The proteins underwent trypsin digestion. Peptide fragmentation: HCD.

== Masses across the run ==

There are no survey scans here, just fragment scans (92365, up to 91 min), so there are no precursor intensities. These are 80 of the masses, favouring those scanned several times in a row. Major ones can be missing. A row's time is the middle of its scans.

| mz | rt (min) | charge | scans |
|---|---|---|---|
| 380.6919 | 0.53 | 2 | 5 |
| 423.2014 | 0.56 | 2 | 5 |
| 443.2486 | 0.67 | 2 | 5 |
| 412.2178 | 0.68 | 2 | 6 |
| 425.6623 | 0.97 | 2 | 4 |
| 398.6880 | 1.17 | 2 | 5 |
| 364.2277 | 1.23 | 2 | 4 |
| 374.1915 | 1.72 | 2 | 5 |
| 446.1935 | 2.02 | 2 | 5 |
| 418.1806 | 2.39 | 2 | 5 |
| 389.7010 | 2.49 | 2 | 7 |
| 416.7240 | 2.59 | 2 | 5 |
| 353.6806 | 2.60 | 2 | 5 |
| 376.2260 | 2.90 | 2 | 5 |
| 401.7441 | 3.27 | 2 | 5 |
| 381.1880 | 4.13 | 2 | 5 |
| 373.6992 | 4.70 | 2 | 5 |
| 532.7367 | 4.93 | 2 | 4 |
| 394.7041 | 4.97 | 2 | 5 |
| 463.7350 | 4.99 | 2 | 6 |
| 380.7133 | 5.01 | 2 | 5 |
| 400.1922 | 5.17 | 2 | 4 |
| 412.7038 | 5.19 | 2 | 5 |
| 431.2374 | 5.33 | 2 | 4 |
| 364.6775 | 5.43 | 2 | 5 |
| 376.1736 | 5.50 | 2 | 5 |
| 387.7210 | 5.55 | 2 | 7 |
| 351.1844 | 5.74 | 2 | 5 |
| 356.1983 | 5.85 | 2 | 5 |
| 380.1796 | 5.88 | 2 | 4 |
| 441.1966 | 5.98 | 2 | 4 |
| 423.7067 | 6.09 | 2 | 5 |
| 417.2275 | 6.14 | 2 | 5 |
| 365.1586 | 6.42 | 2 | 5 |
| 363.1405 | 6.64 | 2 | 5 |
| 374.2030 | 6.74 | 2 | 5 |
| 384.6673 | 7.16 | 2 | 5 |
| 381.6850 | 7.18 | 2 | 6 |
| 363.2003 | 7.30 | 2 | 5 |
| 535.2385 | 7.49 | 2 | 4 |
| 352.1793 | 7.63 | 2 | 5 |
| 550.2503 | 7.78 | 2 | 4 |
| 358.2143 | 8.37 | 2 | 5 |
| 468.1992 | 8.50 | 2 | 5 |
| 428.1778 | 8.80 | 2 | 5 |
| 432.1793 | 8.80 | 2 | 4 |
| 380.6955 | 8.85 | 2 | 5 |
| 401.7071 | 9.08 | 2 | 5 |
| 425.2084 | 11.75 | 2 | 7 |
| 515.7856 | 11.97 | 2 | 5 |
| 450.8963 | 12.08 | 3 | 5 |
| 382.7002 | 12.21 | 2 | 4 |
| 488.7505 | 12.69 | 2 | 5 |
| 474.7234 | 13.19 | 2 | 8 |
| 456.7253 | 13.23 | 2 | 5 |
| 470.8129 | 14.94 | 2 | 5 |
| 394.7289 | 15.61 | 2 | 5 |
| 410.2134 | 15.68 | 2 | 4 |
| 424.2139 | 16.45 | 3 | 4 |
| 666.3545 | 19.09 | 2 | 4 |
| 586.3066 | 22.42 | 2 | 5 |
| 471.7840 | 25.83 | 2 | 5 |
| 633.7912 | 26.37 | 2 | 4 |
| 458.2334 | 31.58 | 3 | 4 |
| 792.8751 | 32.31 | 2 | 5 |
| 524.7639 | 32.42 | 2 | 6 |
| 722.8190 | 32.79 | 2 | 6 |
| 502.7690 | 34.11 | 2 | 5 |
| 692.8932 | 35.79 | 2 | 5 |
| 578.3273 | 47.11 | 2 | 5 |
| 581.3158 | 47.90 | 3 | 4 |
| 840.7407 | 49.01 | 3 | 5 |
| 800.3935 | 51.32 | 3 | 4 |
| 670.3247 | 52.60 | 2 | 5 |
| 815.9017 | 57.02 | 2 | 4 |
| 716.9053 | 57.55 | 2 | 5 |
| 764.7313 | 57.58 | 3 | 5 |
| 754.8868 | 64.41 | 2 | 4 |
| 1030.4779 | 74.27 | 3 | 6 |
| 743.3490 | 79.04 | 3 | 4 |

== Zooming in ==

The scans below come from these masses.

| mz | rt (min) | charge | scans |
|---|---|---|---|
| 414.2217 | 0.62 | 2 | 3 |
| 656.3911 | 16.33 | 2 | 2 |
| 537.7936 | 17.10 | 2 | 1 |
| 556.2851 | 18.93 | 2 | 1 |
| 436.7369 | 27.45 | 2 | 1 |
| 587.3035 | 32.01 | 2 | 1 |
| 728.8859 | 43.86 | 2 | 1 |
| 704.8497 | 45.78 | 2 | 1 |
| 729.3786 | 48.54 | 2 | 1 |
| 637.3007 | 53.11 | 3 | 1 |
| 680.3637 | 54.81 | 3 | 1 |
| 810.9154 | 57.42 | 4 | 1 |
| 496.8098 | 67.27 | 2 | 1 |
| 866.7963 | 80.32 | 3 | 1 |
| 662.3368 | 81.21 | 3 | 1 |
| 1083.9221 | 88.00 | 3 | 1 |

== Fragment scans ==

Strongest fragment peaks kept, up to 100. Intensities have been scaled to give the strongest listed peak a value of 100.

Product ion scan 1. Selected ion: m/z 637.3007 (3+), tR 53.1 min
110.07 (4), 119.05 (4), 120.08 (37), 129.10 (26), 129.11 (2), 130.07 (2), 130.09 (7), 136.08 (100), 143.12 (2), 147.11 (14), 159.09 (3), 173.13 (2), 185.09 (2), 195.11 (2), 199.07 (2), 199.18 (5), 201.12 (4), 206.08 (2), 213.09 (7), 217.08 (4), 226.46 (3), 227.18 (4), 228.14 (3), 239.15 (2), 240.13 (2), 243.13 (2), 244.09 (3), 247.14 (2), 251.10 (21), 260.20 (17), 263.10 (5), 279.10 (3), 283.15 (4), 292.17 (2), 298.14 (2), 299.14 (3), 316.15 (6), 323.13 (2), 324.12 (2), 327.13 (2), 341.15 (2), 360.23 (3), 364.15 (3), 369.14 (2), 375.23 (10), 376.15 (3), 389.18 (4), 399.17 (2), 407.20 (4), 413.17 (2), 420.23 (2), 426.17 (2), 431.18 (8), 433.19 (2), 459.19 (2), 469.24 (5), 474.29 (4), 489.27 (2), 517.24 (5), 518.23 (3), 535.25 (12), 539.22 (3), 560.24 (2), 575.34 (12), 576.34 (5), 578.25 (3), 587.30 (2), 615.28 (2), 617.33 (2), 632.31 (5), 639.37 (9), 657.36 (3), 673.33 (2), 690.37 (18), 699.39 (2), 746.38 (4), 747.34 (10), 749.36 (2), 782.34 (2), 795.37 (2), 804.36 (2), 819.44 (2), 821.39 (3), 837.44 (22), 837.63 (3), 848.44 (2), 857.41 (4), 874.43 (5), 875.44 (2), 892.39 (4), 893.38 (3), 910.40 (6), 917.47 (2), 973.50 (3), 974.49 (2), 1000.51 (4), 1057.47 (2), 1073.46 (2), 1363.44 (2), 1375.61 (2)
Proposed peptide: DYKQPDYYFDTVDLK
Conf.: firm
Annotation: y_1 at 147.11, y_2 at 260.20, y_3 at 375.23, y_4 at 474.29, y_5 at 575.34, y_6 at 690.37, y_7 at 837.44, y_8 at 1000.51, b_2 at 279.10, b_3 at 407.20, b_4 at 535.25, b_5 at 632.31, b_6 at 747.34, b_7 at 910.40, b_8 at 1073.46, y_1-18 at 129.10, y_1-17 at 130.09, y_7-18 at 819.44, b_3-18 at 389.18, b_4-18 at 517.24, b_4-17 at 518.23, b_5-17 at 615.28, b_7-18 at 892.39, b_7-17 at 893.38, a_2 at 251.10, internal TV-28 at 173.13, internal PD-28 at 185.09, internal DT-18 at 199.07, internal TV at 201.12, internal PD at 213.09, internal DT at 217.08, internal FD at 263.10, internal YK at 292.17, internal DTV-18 at 298.14, internal DTV at 316.15, internal QPD at 341.15, internal FDT at 364.15, internal PDY at 376.15, internal YFD at 426.17, internal DTVD at 431.18, internal KQPD at 469.24, internal PDYY at 539.22, imm F at 120.08, imm Y at 136.08
Another precursor seems to contribute: LLEYGNMLVQEQENVK [z=3] - b_2 at 227.18, y_3 at 360.23, y_5 at 617.33, b_7 at 821.39, y_7 at 874.43, y_8 at 973.50

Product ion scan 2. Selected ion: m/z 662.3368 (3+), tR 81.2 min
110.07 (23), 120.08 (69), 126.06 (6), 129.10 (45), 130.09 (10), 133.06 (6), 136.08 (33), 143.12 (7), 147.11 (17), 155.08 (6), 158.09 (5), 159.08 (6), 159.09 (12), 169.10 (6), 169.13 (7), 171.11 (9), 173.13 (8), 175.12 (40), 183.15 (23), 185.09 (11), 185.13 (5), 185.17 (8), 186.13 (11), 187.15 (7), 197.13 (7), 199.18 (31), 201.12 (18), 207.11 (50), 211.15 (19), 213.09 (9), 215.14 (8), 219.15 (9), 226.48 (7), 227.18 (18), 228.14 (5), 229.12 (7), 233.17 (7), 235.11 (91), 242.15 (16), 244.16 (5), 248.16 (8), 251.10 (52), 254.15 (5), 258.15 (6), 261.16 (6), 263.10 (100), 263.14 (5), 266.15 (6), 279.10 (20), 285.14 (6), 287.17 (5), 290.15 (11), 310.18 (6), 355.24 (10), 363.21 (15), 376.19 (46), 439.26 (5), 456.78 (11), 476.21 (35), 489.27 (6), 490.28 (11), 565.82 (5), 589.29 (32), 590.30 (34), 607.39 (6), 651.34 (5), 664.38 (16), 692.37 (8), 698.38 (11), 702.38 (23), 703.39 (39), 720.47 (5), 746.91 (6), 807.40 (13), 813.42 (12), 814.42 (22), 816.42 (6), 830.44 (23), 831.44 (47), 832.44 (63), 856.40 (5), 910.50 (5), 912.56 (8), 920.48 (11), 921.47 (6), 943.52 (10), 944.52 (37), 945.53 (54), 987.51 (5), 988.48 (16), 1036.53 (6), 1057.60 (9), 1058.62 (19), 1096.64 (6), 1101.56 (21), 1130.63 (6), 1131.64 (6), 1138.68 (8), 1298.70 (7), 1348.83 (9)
Proposed peptide: DYVDPPPAPLLDMAELTK
Conf.: good
Annotation: y_1 at 147.11, y_2 at 248.16, y_4 at 490.28, y_6 at 692.37, y_7 at 807.40, y_8 at 920.48, y_10 at 1130.63, y_10(2+) at 565.82, y_12 at 1298.70, y_13(2+) at 698.38, y_14(2+) at 746.91, b_2 at 279.10, y_1-18 at 129.10, y_1-17 at 130.09, a_2 at 251.10, imm Y at 136.08, y_10 M+1 at 1131.64
Another precursor seems to contribute: AHPDVFNMMLQILEDGR [z=3] - y_1 at 175.12, y_4 at 476.21, y_5 at 589.29, y_6 at 702.38, y_7 at 830.44, y_8 at 943.52

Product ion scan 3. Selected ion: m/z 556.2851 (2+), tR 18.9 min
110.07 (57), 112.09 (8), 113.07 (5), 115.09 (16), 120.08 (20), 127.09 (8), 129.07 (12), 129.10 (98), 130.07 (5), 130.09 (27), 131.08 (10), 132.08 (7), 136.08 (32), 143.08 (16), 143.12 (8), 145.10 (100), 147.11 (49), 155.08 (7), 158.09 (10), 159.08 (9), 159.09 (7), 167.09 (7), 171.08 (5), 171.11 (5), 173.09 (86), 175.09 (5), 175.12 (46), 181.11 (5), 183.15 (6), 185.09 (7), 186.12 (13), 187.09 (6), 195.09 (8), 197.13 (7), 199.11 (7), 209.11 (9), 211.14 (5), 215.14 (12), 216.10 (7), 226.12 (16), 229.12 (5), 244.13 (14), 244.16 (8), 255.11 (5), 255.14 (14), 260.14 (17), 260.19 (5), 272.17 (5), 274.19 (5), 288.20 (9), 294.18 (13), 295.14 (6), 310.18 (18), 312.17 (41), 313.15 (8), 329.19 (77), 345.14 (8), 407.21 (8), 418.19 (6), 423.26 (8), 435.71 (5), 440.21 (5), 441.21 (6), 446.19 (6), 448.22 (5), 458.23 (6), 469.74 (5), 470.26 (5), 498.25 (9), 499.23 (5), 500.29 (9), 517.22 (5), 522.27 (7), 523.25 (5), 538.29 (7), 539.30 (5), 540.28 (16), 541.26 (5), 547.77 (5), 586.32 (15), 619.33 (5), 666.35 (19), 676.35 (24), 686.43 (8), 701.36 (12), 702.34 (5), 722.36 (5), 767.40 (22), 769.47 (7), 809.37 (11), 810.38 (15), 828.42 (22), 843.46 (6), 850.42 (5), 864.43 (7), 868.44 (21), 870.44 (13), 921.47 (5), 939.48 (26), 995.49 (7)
Proposed peptide: TAATTGADIYK
Conf.: firm
Annotation: y_1 at 147.11, y_2 at 310.18, y_3 at 423.26, y_4 at 538.29, y_6 at 666.35, y_7 at 767.40, y_8 at 868.44, y_9 at 939.48, b_2 at 173.09, b_3 at 244.13, y_1-18 at 129.10, y_1-17 at 130.09, y_9-18 at 921.47, b_2-18 at 155.08, b_3-18 at 226.12, a_2 at 145.10, precursor-17(2+) at 547.77, internal TGAD at 345.14, imm Y at 136.08

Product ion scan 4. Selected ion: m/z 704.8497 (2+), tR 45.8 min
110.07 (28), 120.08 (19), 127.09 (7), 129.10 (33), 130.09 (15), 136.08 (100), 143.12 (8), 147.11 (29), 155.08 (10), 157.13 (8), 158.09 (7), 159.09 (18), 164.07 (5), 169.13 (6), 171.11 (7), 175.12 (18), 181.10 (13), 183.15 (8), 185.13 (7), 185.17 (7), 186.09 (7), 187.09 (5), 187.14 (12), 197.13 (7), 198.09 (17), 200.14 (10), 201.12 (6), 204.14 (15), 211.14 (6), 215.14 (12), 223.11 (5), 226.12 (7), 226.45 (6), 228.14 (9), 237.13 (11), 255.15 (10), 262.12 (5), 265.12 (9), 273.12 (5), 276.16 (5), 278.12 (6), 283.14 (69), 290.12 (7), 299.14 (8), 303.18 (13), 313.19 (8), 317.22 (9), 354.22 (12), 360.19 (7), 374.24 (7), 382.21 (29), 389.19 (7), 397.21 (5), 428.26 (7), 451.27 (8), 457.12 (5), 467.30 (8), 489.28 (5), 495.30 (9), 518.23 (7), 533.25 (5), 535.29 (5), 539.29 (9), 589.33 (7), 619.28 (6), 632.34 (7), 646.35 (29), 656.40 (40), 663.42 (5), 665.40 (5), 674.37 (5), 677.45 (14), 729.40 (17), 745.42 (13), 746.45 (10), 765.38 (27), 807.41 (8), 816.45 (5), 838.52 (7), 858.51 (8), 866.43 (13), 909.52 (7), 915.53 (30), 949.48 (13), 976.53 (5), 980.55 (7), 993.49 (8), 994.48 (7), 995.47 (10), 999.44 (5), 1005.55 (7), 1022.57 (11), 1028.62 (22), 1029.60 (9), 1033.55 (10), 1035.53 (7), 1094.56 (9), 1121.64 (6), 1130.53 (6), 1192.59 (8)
Proposed peptide: none found

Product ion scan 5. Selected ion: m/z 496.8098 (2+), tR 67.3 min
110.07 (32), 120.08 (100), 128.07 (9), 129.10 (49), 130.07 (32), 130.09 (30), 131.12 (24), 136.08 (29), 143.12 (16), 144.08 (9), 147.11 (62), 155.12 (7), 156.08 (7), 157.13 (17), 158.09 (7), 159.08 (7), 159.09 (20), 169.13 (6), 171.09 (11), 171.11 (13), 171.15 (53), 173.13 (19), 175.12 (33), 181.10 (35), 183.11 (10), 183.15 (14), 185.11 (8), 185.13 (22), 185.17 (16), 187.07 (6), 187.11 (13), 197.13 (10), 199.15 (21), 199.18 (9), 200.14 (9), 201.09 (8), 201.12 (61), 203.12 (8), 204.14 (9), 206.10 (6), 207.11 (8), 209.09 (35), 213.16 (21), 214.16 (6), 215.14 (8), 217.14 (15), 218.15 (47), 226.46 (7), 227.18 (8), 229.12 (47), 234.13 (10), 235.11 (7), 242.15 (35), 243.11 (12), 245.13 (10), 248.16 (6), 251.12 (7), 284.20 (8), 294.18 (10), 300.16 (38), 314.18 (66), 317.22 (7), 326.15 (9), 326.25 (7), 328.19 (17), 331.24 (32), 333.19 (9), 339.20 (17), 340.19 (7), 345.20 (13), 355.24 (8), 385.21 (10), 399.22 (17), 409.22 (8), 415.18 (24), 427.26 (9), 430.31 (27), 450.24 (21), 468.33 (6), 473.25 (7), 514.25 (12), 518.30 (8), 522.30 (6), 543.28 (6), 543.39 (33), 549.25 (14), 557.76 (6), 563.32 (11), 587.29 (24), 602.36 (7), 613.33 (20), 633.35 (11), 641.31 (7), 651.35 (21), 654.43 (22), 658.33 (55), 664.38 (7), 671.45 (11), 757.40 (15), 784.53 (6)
Proposed peptide: (-17.03)-QPLQIVLAK
Conf.: fair
Next best: (-17.03)-QPIQIVLAK - speculative
I/L variants: identical fragment masses.
Annotation under the best match: y_1 at 147.11, y_2 at 218.15, y_3 at 331.24, y_4 at 430.31, y_5 at 543.39, y_6 at 671.45, y_7 at 784.53, b_2 at 209.09, b_4 at 450.24, b_5 at 563.32, y_1-18 at 129.10, y_1-17 at 130.09, y_2-18 at 200.14, y_2-17 at 201.12, y_6-17 at 654.43, a_2 at 181.10, a_3 at 294.18, internal VLA at 284.20, internal IVL at 326.25, internal PLQ at 339.20, internal LQI at 355.24

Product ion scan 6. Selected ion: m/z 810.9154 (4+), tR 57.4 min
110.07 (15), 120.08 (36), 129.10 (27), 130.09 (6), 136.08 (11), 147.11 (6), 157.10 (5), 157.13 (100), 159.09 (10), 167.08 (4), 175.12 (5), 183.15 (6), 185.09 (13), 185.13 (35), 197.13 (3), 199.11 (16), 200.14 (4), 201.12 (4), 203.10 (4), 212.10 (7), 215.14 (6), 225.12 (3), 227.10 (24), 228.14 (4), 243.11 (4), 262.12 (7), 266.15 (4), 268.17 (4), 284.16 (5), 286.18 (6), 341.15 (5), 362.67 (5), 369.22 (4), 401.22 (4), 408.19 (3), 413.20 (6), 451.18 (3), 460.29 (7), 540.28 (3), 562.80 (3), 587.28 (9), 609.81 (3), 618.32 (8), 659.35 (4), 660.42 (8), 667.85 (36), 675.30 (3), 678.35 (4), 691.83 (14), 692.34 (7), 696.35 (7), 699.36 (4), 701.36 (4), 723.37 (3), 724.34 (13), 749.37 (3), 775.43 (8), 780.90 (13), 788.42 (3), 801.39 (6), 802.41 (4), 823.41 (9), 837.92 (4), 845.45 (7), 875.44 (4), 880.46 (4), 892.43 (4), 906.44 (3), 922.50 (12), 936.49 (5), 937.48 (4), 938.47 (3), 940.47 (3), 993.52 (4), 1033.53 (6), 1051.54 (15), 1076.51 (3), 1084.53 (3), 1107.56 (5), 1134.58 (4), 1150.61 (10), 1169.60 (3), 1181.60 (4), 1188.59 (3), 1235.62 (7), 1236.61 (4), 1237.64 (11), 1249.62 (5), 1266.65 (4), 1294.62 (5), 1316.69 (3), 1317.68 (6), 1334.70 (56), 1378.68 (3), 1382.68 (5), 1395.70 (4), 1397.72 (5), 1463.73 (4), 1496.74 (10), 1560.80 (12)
Proposed peptide: AITTGWLHPSINQFNPEPSVEFDTVANKK
Conf.: firm
Annotation: y_1 at 147.11, y_4 at 460.29, y_7 at 775.43, y_8 at 922.50, y_9 at 1051.54, y_10 at 1150.61, y_11 at 1237.64, y_12 at 1334.70, y_12(2+) at 667.85, y_13 at 1463.73, y_14 at 1560.80, y_14(2+) at 780.90, y_15(2+) at 837.92, y_22(2+) at 1249.62, b_2 at 185.13, b_3 at 286.18, b_8 at 880.46, y_1-18 at 129.10, y_1-17 at 130.09, y_9-18 at 1033.53, y_12-18 at 1316.69, y_12-17 at 1317.68, y_12-17(2+) at 659.35, y_13-18(2+) at 723.37, b_3-18 at 268.17, b_4-18 at 369.22, b_13-18(2+) at 701.36, b_18-18(2+) at 993.52, b_25-17(2+) at 1382.68, a_2 at 157.13, internal PS-18 at 167.08, internal PS at 185.09, internal IT-18 at 197.13, internal PE-28 at 199.11, internal IN-28 at 200.14, internal SI at 201.12, internal TT at 203.10, internal NP at 212.10, internal IT at 215.14, internal PE at 227.10, internal IN at 228.14, internal NQ at 243.11, internal FN at 262.12, internal PSV-18 at 266.15, internal PSV at 284.16, internal NPE at 341.15, internal EPSV at 413.20, internal PSINQ at 540.28, internal PSVEFD at 675.30, imm H at 110.07, imm F at 120.08, imm W at 159.09
Another precursor seems to contribute: KVVDLQEELDIDVLVHGEPER [z=3] - y_1 at 175.12, y_3 at 401.22, y_5 at 587.28, y_6 at 724.34, y_7 at 823.41, y_8 at 936.49, b_10 at 1169.60, b_12 at 1397.72

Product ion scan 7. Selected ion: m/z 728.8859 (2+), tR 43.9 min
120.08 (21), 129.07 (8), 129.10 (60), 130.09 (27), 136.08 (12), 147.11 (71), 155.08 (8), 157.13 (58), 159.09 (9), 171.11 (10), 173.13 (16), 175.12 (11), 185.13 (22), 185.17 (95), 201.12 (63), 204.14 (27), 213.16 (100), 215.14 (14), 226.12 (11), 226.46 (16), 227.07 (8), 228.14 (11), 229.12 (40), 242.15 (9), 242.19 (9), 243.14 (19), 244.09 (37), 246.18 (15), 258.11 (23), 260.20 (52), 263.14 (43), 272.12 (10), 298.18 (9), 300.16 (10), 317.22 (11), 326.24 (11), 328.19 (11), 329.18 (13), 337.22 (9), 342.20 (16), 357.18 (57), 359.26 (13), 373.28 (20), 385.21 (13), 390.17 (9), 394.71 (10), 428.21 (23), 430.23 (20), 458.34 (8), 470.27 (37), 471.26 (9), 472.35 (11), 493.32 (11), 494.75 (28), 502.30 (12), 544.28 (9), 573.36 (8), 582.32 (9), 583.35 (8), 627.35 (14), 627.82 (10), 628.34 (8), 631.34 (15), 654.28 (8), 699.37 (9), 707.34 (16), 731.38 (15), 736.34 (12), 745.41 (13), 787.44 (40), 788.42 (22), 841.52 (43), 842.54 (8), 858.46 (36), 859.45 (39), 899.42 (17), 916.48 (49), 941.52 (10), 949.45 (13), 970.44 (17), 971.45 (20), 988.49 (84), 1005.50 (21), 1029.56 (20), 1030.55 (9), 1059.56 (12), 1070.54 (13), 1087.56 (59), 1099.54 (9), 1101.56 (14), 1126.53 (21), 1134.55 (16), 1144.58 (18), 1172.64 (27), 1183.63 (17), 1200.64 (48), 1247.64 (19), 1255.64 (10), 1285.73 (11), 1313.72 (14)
Proposed peptide: ALQDLGNGDDVLVK
Conf.: firm
Annotation: y_1 at 147.11, y_2 at 246.18, y_3 at 359.26, y_4 at 458.34, y_5 at 573.36, y_7 at 745.41, y_8 at 859.45, y_8(2+) at 430.23, y_9 at 916.48, y_10 at 1029.56, y_11 at 1144.58, b_2 at 185.13, b_4 at 428.21, y_1-18 at 129.10, y_1-17 at 130.09, y_12-17 at 1255.64, y_12-18(2+) at 627.82, a_2 at 157.13
Another precursor seems to contribute: DLVGVAYTEEETK [z=2] - b_2 at 229.12, b_3 at 328.19, y_6 at 736.34, y_8 at 970.44, y_10 at 1126.53

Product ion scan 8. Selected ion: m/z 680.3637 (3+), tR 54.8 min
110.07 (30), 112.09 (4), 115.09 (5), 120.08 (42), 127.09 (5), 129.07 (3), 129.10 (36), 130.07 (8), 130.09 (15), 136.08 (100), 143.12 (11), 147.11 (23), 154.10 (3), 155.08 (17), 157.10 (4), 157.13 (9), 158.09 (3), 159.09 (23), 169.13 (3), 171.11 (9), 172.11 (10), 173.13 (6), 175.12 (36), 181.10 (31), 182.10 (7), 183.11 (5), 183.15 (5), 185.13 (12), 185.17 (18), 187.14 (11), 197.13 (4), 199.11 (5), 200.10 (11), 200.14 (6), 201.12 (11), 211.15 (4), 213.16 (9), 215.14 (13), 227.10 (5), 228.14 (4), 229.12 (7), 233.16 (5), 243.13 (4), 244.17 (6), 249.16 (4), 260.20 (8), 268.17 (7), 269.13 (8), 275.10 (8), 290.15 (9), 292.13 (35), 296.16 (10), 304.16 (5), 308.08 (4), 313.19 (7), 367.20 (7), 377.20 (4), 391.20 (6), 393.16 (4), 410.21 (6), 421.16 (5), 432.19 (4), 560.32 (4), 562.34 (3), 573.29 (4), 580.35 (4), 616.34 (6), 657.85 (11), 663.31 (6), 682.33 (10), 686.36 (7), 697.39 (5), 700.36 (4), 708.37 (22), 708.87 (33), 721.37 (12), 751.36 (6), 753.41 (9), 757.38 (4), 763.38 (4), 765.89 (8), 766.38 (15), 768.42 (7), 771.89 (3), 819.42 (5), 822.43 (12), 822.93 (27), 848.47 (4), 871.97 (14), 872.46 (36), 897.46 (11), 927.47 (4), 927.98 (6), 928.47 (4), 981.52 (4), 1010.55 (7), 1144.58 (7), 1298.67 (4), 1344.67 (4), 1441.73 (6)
Proposed peptide: QAIALTPGNYIEAHNWLK
Conf.: firm
Annotation: y_1 at 147.11, y_2 at 260.20, y_4 at 560.32, y_5 at 697.39, y_6 at 768.42, y_7 at 897.46, y_8 at 1010.55, y_11 at 1344.67, y_12 at 1441.73, y_12(2+) at 721.37, y_13(2+) at 771.89, b_2 at 200.10, b_3 at 313.19, y_1-18 at 129.10, y_1-17 at 130.09, y_13-17(2+) at 763.38, b_2-18 at 182.10, b_3-17 at 296.16, b_4-17 at 367.20, b_9-18 at 848.47, a_2 at 172.11, internal PGN at 269.13, internal NYI at 391.20, internal PGNY at 432.19, imm H at 110.07, imm Y at 136.08, imm W at 159.09

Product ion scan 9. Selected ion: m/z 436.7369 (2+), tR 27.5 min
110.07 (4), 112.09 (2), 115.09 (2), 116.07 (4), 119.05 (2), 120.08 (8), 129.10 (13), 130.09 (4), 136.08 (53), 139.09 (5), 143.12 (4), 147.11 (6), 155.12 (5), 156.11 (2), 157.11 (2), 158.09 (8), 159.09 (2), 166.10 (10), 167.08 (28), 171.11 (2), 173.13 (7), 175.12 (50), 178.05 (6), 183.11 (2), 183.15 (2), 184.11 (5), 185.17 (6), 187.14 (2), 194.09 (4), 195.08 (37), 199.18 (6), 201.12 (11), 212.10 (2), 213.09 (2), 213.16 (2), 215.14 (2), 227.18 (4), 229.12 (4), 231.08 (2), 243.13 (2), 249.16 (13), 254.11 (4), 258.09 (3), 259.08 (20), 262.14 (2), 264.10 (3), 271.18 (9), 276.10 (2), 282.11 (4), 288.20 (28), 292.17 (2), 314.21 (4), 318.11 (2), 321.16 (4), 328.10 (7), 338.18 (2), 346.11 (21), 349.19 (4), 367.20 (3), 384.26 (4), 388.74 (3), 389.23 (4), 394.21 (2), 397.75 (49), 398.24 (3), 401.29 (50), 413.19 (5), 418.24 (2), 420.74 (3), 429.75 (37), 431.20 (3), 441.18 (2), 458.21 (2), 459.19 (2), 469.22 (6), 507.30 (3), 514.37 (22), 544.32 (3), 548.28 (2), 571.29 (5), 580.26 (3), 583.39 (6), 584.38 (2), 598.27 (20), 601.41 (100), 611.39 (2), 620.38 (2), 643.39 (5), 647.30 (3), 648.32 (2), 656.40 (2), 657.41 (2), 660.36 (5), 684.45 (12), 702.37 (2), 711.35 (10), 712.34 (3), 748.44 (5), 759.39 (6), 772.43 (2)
Proposed peptide: LGGPIEMR
Conf.: speculative
Annotation: y_1 at 175.12, y_4 at 548.28, y_6 at 702.37, y_7 at 759.39, b_2 at 171.11, y_1-18 at 157.11, y_1-17 at 158.09, a_2 at 143.12, imm R-17 at 112.09

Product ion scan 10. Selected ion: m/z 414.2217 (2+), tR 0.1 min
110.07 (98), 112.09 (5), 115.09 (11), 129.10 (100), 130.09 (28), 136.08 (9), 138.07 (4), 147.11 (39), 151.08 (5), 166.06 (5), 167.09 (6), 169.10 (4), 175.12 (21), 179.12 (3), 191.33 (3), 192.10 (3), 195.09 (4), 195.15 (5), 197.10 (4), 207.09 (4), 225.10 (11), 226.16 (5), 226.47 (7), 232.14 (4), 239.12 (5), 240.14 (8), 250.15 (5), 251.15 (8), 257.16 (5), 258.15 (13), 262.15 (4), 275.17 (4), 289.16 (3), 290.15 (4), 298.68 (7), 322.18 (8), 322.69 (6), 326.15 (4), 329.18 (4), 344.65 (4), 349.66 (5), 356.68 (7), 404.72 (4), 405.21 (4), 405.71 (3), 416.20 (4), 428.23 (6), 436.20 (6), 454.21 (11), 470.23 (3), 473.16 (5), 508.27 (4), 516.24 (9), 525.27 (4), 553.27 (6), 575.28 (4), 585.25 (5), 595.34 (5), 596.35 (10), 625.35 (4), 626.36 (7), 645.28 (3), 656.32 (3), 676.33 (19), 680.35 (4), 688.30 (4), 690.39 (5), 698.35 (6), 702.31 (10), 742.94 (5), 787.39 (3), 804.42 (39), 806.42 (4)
Proposed peptide: HSTQVQK
Conf.: firm
Annotation: y_1 at 147.11, y_2 at 275.17, y_6 at 690.39, b_2 at 225.10, b_3 at 326.15, b_4 at 454.21, b_5 at 553.27, y_1-18 at 129.10, y_1-17 at 130.09, y_2-18 at 257.16, y_2-17 at 258.15, b_2-18 at 207.09, b_4-18 at 436.20, a_2 at 197.10, precursor-18(2+) at 405.21, precursor-17(2+) at 405.71, internal TQV at 329.18, imm H at 110.07

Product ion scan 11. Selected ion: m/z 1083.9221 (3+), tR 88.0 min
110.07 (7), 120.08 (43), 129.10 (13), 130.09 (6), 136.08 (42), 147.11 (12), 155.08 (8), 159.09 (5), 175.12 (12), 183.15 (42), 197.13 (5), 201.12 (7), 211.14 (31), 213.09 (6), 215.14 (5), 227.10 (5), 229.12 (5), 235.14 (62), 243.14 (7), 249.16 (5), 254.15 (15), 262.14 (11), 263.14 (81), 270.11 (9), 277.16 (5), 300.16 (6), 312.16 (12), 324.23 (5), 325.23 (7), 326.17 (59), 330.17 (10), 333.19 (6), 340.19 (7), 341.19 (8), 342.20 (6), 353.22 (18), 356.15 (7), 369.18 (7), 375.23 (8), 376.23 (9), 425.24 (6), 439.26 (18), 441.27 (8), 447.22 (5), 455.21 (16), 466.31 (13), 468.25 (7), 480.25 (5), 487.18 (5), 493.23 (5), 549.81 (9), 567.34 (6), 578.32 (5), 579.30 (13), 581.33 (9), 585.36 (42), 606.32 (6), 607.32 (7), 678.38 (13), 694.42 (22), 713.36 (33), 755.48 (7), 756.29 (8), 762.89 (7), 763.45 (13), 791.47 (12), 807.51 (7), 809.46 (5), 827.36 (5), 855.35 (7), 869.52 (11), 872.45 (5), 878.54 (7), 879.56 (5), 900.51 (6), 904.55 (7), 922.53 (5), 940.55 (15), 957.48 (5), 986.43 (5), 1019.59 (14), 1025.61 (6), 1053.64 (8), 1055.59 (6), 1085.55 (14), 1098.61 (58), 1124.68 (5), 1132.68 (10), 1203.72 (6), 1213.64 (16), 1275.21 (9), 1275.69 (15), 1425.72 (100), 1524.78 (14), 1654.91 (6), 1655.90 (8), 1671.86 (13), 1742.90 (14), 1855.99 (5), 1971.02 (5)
Proposed peptide: VYLPIDPGVVLLDIAFVPDDPTHGFLLGTR
Conf.: firm
Annotation: y_1 at 175.12, y_3 at 333.19, y_7 at 763.45, y_8 at 900.51, y_10 at 1098.61, y_10(2+) at 549.81, y_11 at 1213.64, y_11(2+) at 607.32, y_13 at 1425.72, y_13(2+) at 713.36, y_14 at 1524.78, y_14(2+) at 762.89, y_15 at 1671.86, y_16 at 1742.90, y_17 at 1855.99, y_18 at 1971.02, y_24(2+) at 1275.21, b_2 at 263.14, b_3 at 376.23, a_2 at 235.14, internal PG at 155.08, internal LP-28 at 183.15, internal VP at 197.13, internal LP at 211.14, internal DP at 213.09, internal YL-28 at 249.16, internal PGV at 254.15, internal DPG at 270.11, internal YL at 277.16, internal DIA at 300.16, internal VPD at 312.16, internal LPI at 324.23, internal PID at 326.17, internal LLD at 342.20, internal PGVV at 353.22, internal DPGV at 369.18, internal LPID at 439.26, internal VLLD at 441.27, internal PGVVL at 466.31, internal PIDPG at 480.25, imm H at 110.07, imm F at 120.08, imm Y at 136.08

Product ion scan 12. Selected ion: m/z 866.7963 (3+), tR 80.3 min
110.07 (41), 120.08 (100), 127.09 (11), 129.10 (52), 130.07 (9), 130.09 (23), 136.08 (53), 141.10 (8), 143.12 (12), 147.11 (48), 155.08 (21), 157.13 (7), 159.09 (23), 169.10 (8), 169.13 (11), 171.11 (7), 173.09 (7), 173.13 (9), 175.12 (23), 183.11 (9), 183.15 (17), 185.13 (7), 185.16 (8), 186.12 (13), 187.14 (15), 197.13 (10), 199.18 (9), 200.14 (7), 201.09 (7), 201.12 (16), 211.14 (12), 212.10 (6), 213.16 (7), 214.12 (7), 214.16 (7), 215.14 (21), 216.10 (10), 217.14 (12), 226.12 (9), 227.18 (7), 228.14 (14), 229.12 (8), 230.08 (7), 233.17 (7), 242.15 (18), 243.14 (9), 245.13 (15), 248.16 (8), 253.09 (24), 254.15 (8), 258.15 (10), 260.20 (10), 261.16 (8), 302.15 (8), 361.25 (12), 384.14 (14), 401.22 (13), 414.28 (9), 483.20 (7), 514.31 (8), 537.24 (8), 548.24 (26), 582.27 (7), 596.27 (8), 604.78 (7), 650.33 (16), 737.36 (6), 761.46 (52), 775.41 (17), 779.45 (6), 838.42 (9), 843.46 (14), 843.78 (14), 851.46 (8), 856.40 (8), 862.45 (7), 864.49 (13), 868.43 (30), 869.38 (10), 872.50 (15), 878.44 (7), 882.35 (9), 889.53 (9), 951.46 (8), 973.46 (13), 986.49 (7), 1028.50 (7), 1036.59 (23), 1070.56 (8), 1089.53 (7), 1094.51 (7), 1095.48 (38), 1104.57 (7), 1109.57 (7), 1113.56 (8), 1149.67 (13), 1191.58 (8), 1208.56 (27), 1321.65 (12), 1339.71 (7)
Proposed peptide: NVGHEISENDLLQLFQPFGVITK
Conf.: good
Annotation: y_1 at 147.11, y_2 at 248.16, y_3 at 361.25, y_7 at 761.46, y_8 at 889.53, y_9 at 1036.59, y_10 at 1149.67, b_2 at 214.12, b_5 at 537.24, b_6 at 650.33, b_7 at 737.36, b_10 at 1095.48, b_10(2+) at 548.24, b_11 at 1208.56, b_11(2+) at 604.78, b_12 at 1321.65, y_1-18 at 129.10, y_1-17 at 130.09, y_8-17 at 872.50, b_11-17(2+) at 596.27, a_2 at 186.12, internal PFG at 302.15, internal PFGV at 401.22, imm H at 110.07, imm F at 120.08

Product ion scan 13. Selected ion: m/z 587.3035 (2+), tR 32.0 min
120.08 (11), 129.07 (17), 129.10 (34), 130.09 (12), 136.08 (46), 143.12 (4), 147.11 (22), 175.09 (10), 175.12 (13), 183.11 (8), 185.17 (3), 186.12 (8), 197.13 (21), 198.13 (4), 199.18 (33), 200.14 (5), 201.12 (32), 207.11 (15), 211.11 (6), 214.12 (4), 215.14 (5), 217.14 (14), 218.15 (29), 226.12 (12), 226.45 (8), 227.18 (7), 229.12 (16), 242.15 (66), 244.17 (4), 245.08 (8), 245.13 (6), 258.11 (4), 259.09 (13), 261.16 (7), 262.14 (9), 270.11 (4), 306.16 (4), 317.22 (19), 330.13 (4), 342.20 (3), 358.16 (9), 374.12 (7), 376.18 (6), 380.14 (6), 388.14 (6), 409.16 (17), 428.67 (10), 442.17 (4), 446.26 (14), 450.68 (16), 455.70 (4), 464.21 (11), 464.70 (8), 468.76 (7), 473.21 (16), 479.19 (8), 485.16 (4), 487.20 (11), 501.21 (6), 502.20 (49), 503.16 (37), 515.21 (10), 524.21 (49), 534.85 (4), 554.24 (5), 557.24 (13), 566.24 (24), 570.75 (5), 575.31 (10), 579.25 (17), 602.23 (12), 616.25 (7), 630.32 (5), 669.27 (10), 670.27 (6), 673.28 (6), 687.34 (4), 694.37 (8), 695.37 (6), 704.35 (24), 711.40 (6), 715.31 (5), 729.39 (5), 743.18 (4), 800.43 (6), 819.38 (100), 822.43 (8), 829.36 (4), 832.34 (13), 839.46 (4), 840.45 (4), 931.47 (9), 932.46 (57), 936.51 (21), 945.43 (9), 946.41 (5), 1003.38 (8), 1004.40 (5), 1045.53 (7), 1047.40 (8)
Proposed peptide: GALLDEEEVAK
Conf.: firm
Annotation: y_1 at 147.11, y_2 at 218.15, y_3 at 317.22, y_4 at 446.26, y_5 at 575.31, y_6 at 704.35, y_7 at 819.38, y_8 at 932.46, b_2 at 129.07, b_3 at 242.15, y_1-18 at 129.10, y_1-17 at 130.09, y_2-18 at 200.14, y_2-17 at 201.12, internal LDE at 358.16, internal DEE at 374.12, internal EEE at 388.14, internal DEEE at 503.16
Another precursor seems to contribute: EVLYDYEDK [z=2] - b_2 at 229.12, y_2 at 262.14, b_3 at 342.20, y_5 at 669.27, y_6 at 832.34, y_7 at 945.43

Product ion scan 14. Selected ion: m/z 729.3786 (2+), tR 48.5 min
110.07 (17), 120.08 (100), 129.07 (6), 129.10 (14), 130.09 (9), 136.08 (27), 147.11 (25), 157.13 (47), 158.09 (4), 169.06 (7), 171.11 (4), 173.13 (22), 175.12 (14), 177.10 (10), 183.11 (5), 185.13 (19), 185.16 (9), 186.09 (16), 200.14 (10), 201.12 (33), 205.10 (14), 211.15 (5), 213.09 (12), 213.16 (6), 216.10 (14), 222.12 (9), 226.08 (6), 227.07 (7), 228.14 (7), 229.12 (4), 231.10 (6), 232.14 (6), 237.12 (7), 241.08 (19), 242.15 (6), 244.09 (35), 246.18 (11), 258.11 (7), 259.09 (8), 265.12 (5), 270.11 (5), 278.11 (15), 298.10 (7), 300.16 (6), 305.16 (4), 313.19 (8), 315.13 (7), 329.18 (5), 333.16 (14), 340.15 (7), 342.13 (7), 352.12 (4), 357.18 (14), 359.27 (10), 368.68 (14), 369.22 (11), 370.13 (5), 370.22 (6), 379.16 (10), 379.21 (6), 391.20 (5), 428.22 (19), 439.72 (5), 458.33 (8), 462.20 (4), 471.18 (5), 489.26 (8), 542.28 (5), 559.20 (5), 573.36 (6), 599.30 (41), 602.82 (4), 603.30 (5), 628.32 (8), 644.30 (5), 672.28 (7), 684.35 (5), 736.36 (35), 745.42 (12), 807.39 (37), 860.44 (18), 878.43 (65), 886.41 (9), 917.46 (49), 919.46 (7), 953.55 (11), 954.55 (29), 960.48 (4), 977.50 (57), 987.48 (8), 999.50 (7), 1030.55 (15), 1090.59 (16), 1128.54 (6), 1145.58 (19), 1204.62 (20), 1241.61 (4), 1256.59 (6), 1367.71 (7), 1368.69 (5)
Compared with scan 7, the neutral mass is about 0.99 Da heavier. Recurring here: that scan's b_2, b_4, y_1, y_2, y_3, y_4, y_5 and y_7. Moved by the same mass: that scan's y_8 to 860.44, y_9 to 917.46, y_10 to 1030.55, y_11 to 1145.58.
Proposed peptide: ALQDLGN(+0.98)GDDVLVK
Conf.: firm
Annotation: y_1 at 147.11, y_2 at 246.18, y_3 at 359.27, y_4 at 458.33, y_5 at 573.36, y_7 at 745.42, y_8 at 860.44, y_9 at 917.46, y_10 at 1030.55, y_11 at 1145.58, b_2 at 185.13, b_3 at 313.19, b_4 at 428.22, y_1-18 at 129.10, y_1-17 at 130.09, y_11-17 at 1128.54, y_12-17 at 1256.59, y_12-18(2+) at 628.32, y_13-18 at 1368.69, a_2 at 157.13, internal LQD at 357.18

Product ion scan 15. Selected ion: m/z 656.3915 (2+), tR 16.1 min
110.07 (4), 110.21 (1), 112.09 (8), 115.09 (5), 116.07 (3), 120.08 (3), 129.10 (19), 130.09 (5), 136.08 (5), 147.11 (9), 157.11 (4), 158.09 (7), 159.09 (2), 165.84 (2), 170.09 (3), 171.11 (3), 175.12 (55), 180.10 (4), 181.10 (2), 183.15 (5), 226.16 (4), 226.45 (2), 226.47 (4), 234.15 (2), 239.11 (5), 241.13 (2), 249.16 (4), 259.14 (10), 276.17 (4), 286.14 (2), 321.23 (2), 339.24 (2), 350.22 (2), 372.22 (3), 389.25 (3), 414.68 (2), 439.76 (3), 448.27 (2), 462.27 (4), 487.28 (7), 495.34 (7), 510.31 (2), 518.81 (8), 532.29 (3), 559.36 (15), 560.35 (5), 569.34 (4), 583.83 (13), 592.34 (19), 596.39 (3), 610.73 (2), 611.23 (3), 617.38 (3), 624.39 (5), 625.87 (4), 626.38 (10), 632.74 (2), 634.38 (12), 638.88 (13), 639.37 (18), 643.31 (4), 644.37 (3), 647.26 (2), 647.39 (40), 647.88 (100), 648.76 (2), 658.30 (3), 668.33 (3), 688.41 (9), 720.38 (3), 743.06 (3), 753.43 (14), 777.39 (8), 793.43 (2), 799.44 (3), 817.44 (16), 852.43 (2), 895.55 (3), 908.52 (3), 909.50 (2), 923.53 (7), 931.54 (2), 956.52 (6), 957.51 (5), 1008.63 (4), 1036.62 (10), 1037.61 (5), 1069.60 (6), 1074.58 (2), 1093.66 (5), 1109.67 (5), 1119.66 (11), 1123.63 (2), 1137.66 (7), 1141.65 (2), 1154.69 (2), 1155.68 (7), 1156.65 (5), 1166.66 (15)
Proposed peptide: KPLREEGLLTR
Conf.: firm
Annotation: y_1 at 175.12, y_2 at 276.17, y_3 at 389.25, y_5 at 559.36, y_6 at 688.41, y_7 at 817.44, y_8(2+) at 487.28, y_10(2+) at 592.34, b_2 at 226.16, b_3 at 339.24, b_4 at 495.34, b_5 at 624.39, b_6 at 753.43, b_8 at 923.53, b_8(2+) at 462.27, b_9 at 1036.62, b_9(2+) at 518.81, b_10 at 1137.66, b_10(2+) at 569.34, y_1-18 at 157.11, y_1-17 at 158.09, y_2-17 at 259.14, y_3-17 at 372.22, y_7-18 at 799.44, y_8-17 at 956.52, y_9-17 at 1069.60, y_10-17 at 1166.66, y_10-17(2+) at 583.83, b_3-18 at 321.23, b_7-17 at 793.43, b_9-17(2+) at 510.31, b_10-18 at 1119.66, a_5 at 596.39, a_8 at 895.55, a_9 at 1008.63, a_10 at 1109.67, precursor-18(2+) at 647.39, precursor-17(2+) at 647.88, internal GL at 171.11, imm R-17 at 112.09

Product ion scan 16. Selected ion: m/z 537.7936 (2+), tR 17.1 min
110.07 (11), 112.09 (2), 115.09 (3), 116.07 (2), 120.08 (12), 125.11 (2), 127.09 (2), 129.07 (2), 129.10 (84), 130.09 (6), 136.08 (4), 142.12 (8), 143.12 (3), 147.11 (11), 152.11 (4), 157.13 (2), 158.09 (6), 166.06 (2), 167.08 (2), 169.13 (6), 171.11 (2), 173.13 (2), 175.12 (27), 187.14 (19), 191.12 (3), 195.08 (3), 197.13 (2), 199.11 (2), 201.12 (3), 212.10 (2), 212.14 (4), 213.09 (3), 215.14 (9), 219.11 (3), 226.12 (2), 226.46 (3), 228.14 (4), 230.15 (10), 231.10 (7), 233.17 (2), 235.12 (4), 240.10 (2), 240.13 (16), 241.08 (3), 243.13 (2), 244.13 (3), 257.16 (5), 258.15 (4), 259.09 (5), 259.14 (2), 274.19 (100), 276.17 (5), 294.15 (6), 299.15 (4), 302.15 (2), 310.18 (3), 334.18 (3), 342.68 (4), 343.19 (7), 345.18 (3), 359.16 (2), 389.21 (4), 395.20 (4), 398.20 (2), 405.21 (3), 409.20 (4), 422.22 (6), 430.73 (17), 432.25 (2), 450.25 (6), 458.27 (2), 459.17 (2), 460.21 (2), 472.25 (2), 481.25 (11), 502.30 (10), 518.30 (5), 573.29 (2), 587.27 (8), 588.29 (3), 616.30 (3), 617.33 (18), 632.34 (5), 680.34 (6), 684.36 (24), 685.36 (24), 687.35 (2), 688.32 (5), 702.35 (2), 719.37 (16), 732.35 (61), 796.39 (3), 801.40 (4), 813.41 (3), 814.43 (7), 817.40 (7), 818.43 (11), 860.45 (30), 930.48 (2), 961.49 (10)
Proposed peptide: LTKDDIDVR
Conf.: firm
Annotation: y_1 at 175.12, y_2 at 274.19, y_3 at 389.21, y_4 at 502.30, y_5 at 617.33, y_6 at 732.35, y_7 at 860.45, y_7(2+) at 430.73, y_8 at 961.49, y_8(2+) at 481.25, b_2 at 215.14, b_4 at 458.27, b_5 at 573.29, b_7 at 801.40, y_1-17 at 158.09, y_2-17 at 257.16, y_7-17(2+) at 422.22, y_8-18(2+) at 472.25, b_2-18 at 197.13, a_2 at 187.14, internal TK-18 at 212.14, internal TK at 230.15, internal KD at 244.13, internal TKD at 345.18, internal KDD at 359.16, internal TKDD at 460.21, imm R-17 at 112.09

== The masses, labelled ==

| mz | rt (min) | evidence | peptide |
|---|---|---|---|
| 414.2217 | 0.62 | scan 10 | HSTQVQK |
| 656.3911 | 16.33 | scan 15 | KPLREEGLLTR |
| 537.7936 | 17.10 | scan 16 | LTKDDIDVR |
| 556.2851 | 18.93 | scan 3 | TAATTGADIYK |
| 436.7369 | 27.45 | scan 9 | LGGPIEMR (only a guess) |
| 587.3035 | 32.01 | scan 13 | GALLDEEEVAK |
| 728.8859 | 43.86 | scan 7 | ALQDLGNGDDVLVK |
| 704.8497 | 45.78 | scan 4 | not assigned |
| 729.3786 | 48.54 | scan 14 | ALQDLGN(+0.98)GDDVLVK |
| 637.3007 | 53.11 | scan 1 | DYKQPDYYFDTVDLK |
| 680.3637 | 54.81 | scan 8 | QAIALTPGNYIEAHNWLK |
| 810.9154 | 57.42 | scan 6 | AITTGWLHPSINQFNPEPSVEFDTVANKK |
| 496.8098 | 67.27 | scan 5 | (-17.03)-QPLQIVLAK (I or L uncertain) |
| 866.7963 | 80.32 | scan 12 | NVGHEISENDLLQLFQPFGVITK |
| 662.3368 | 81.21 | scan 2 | DYVDPPPAPLLDMAELTK |
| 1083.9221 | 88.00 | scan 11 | VYLPIDPGVVLLDIAFVPDDPTHGFLLGTR |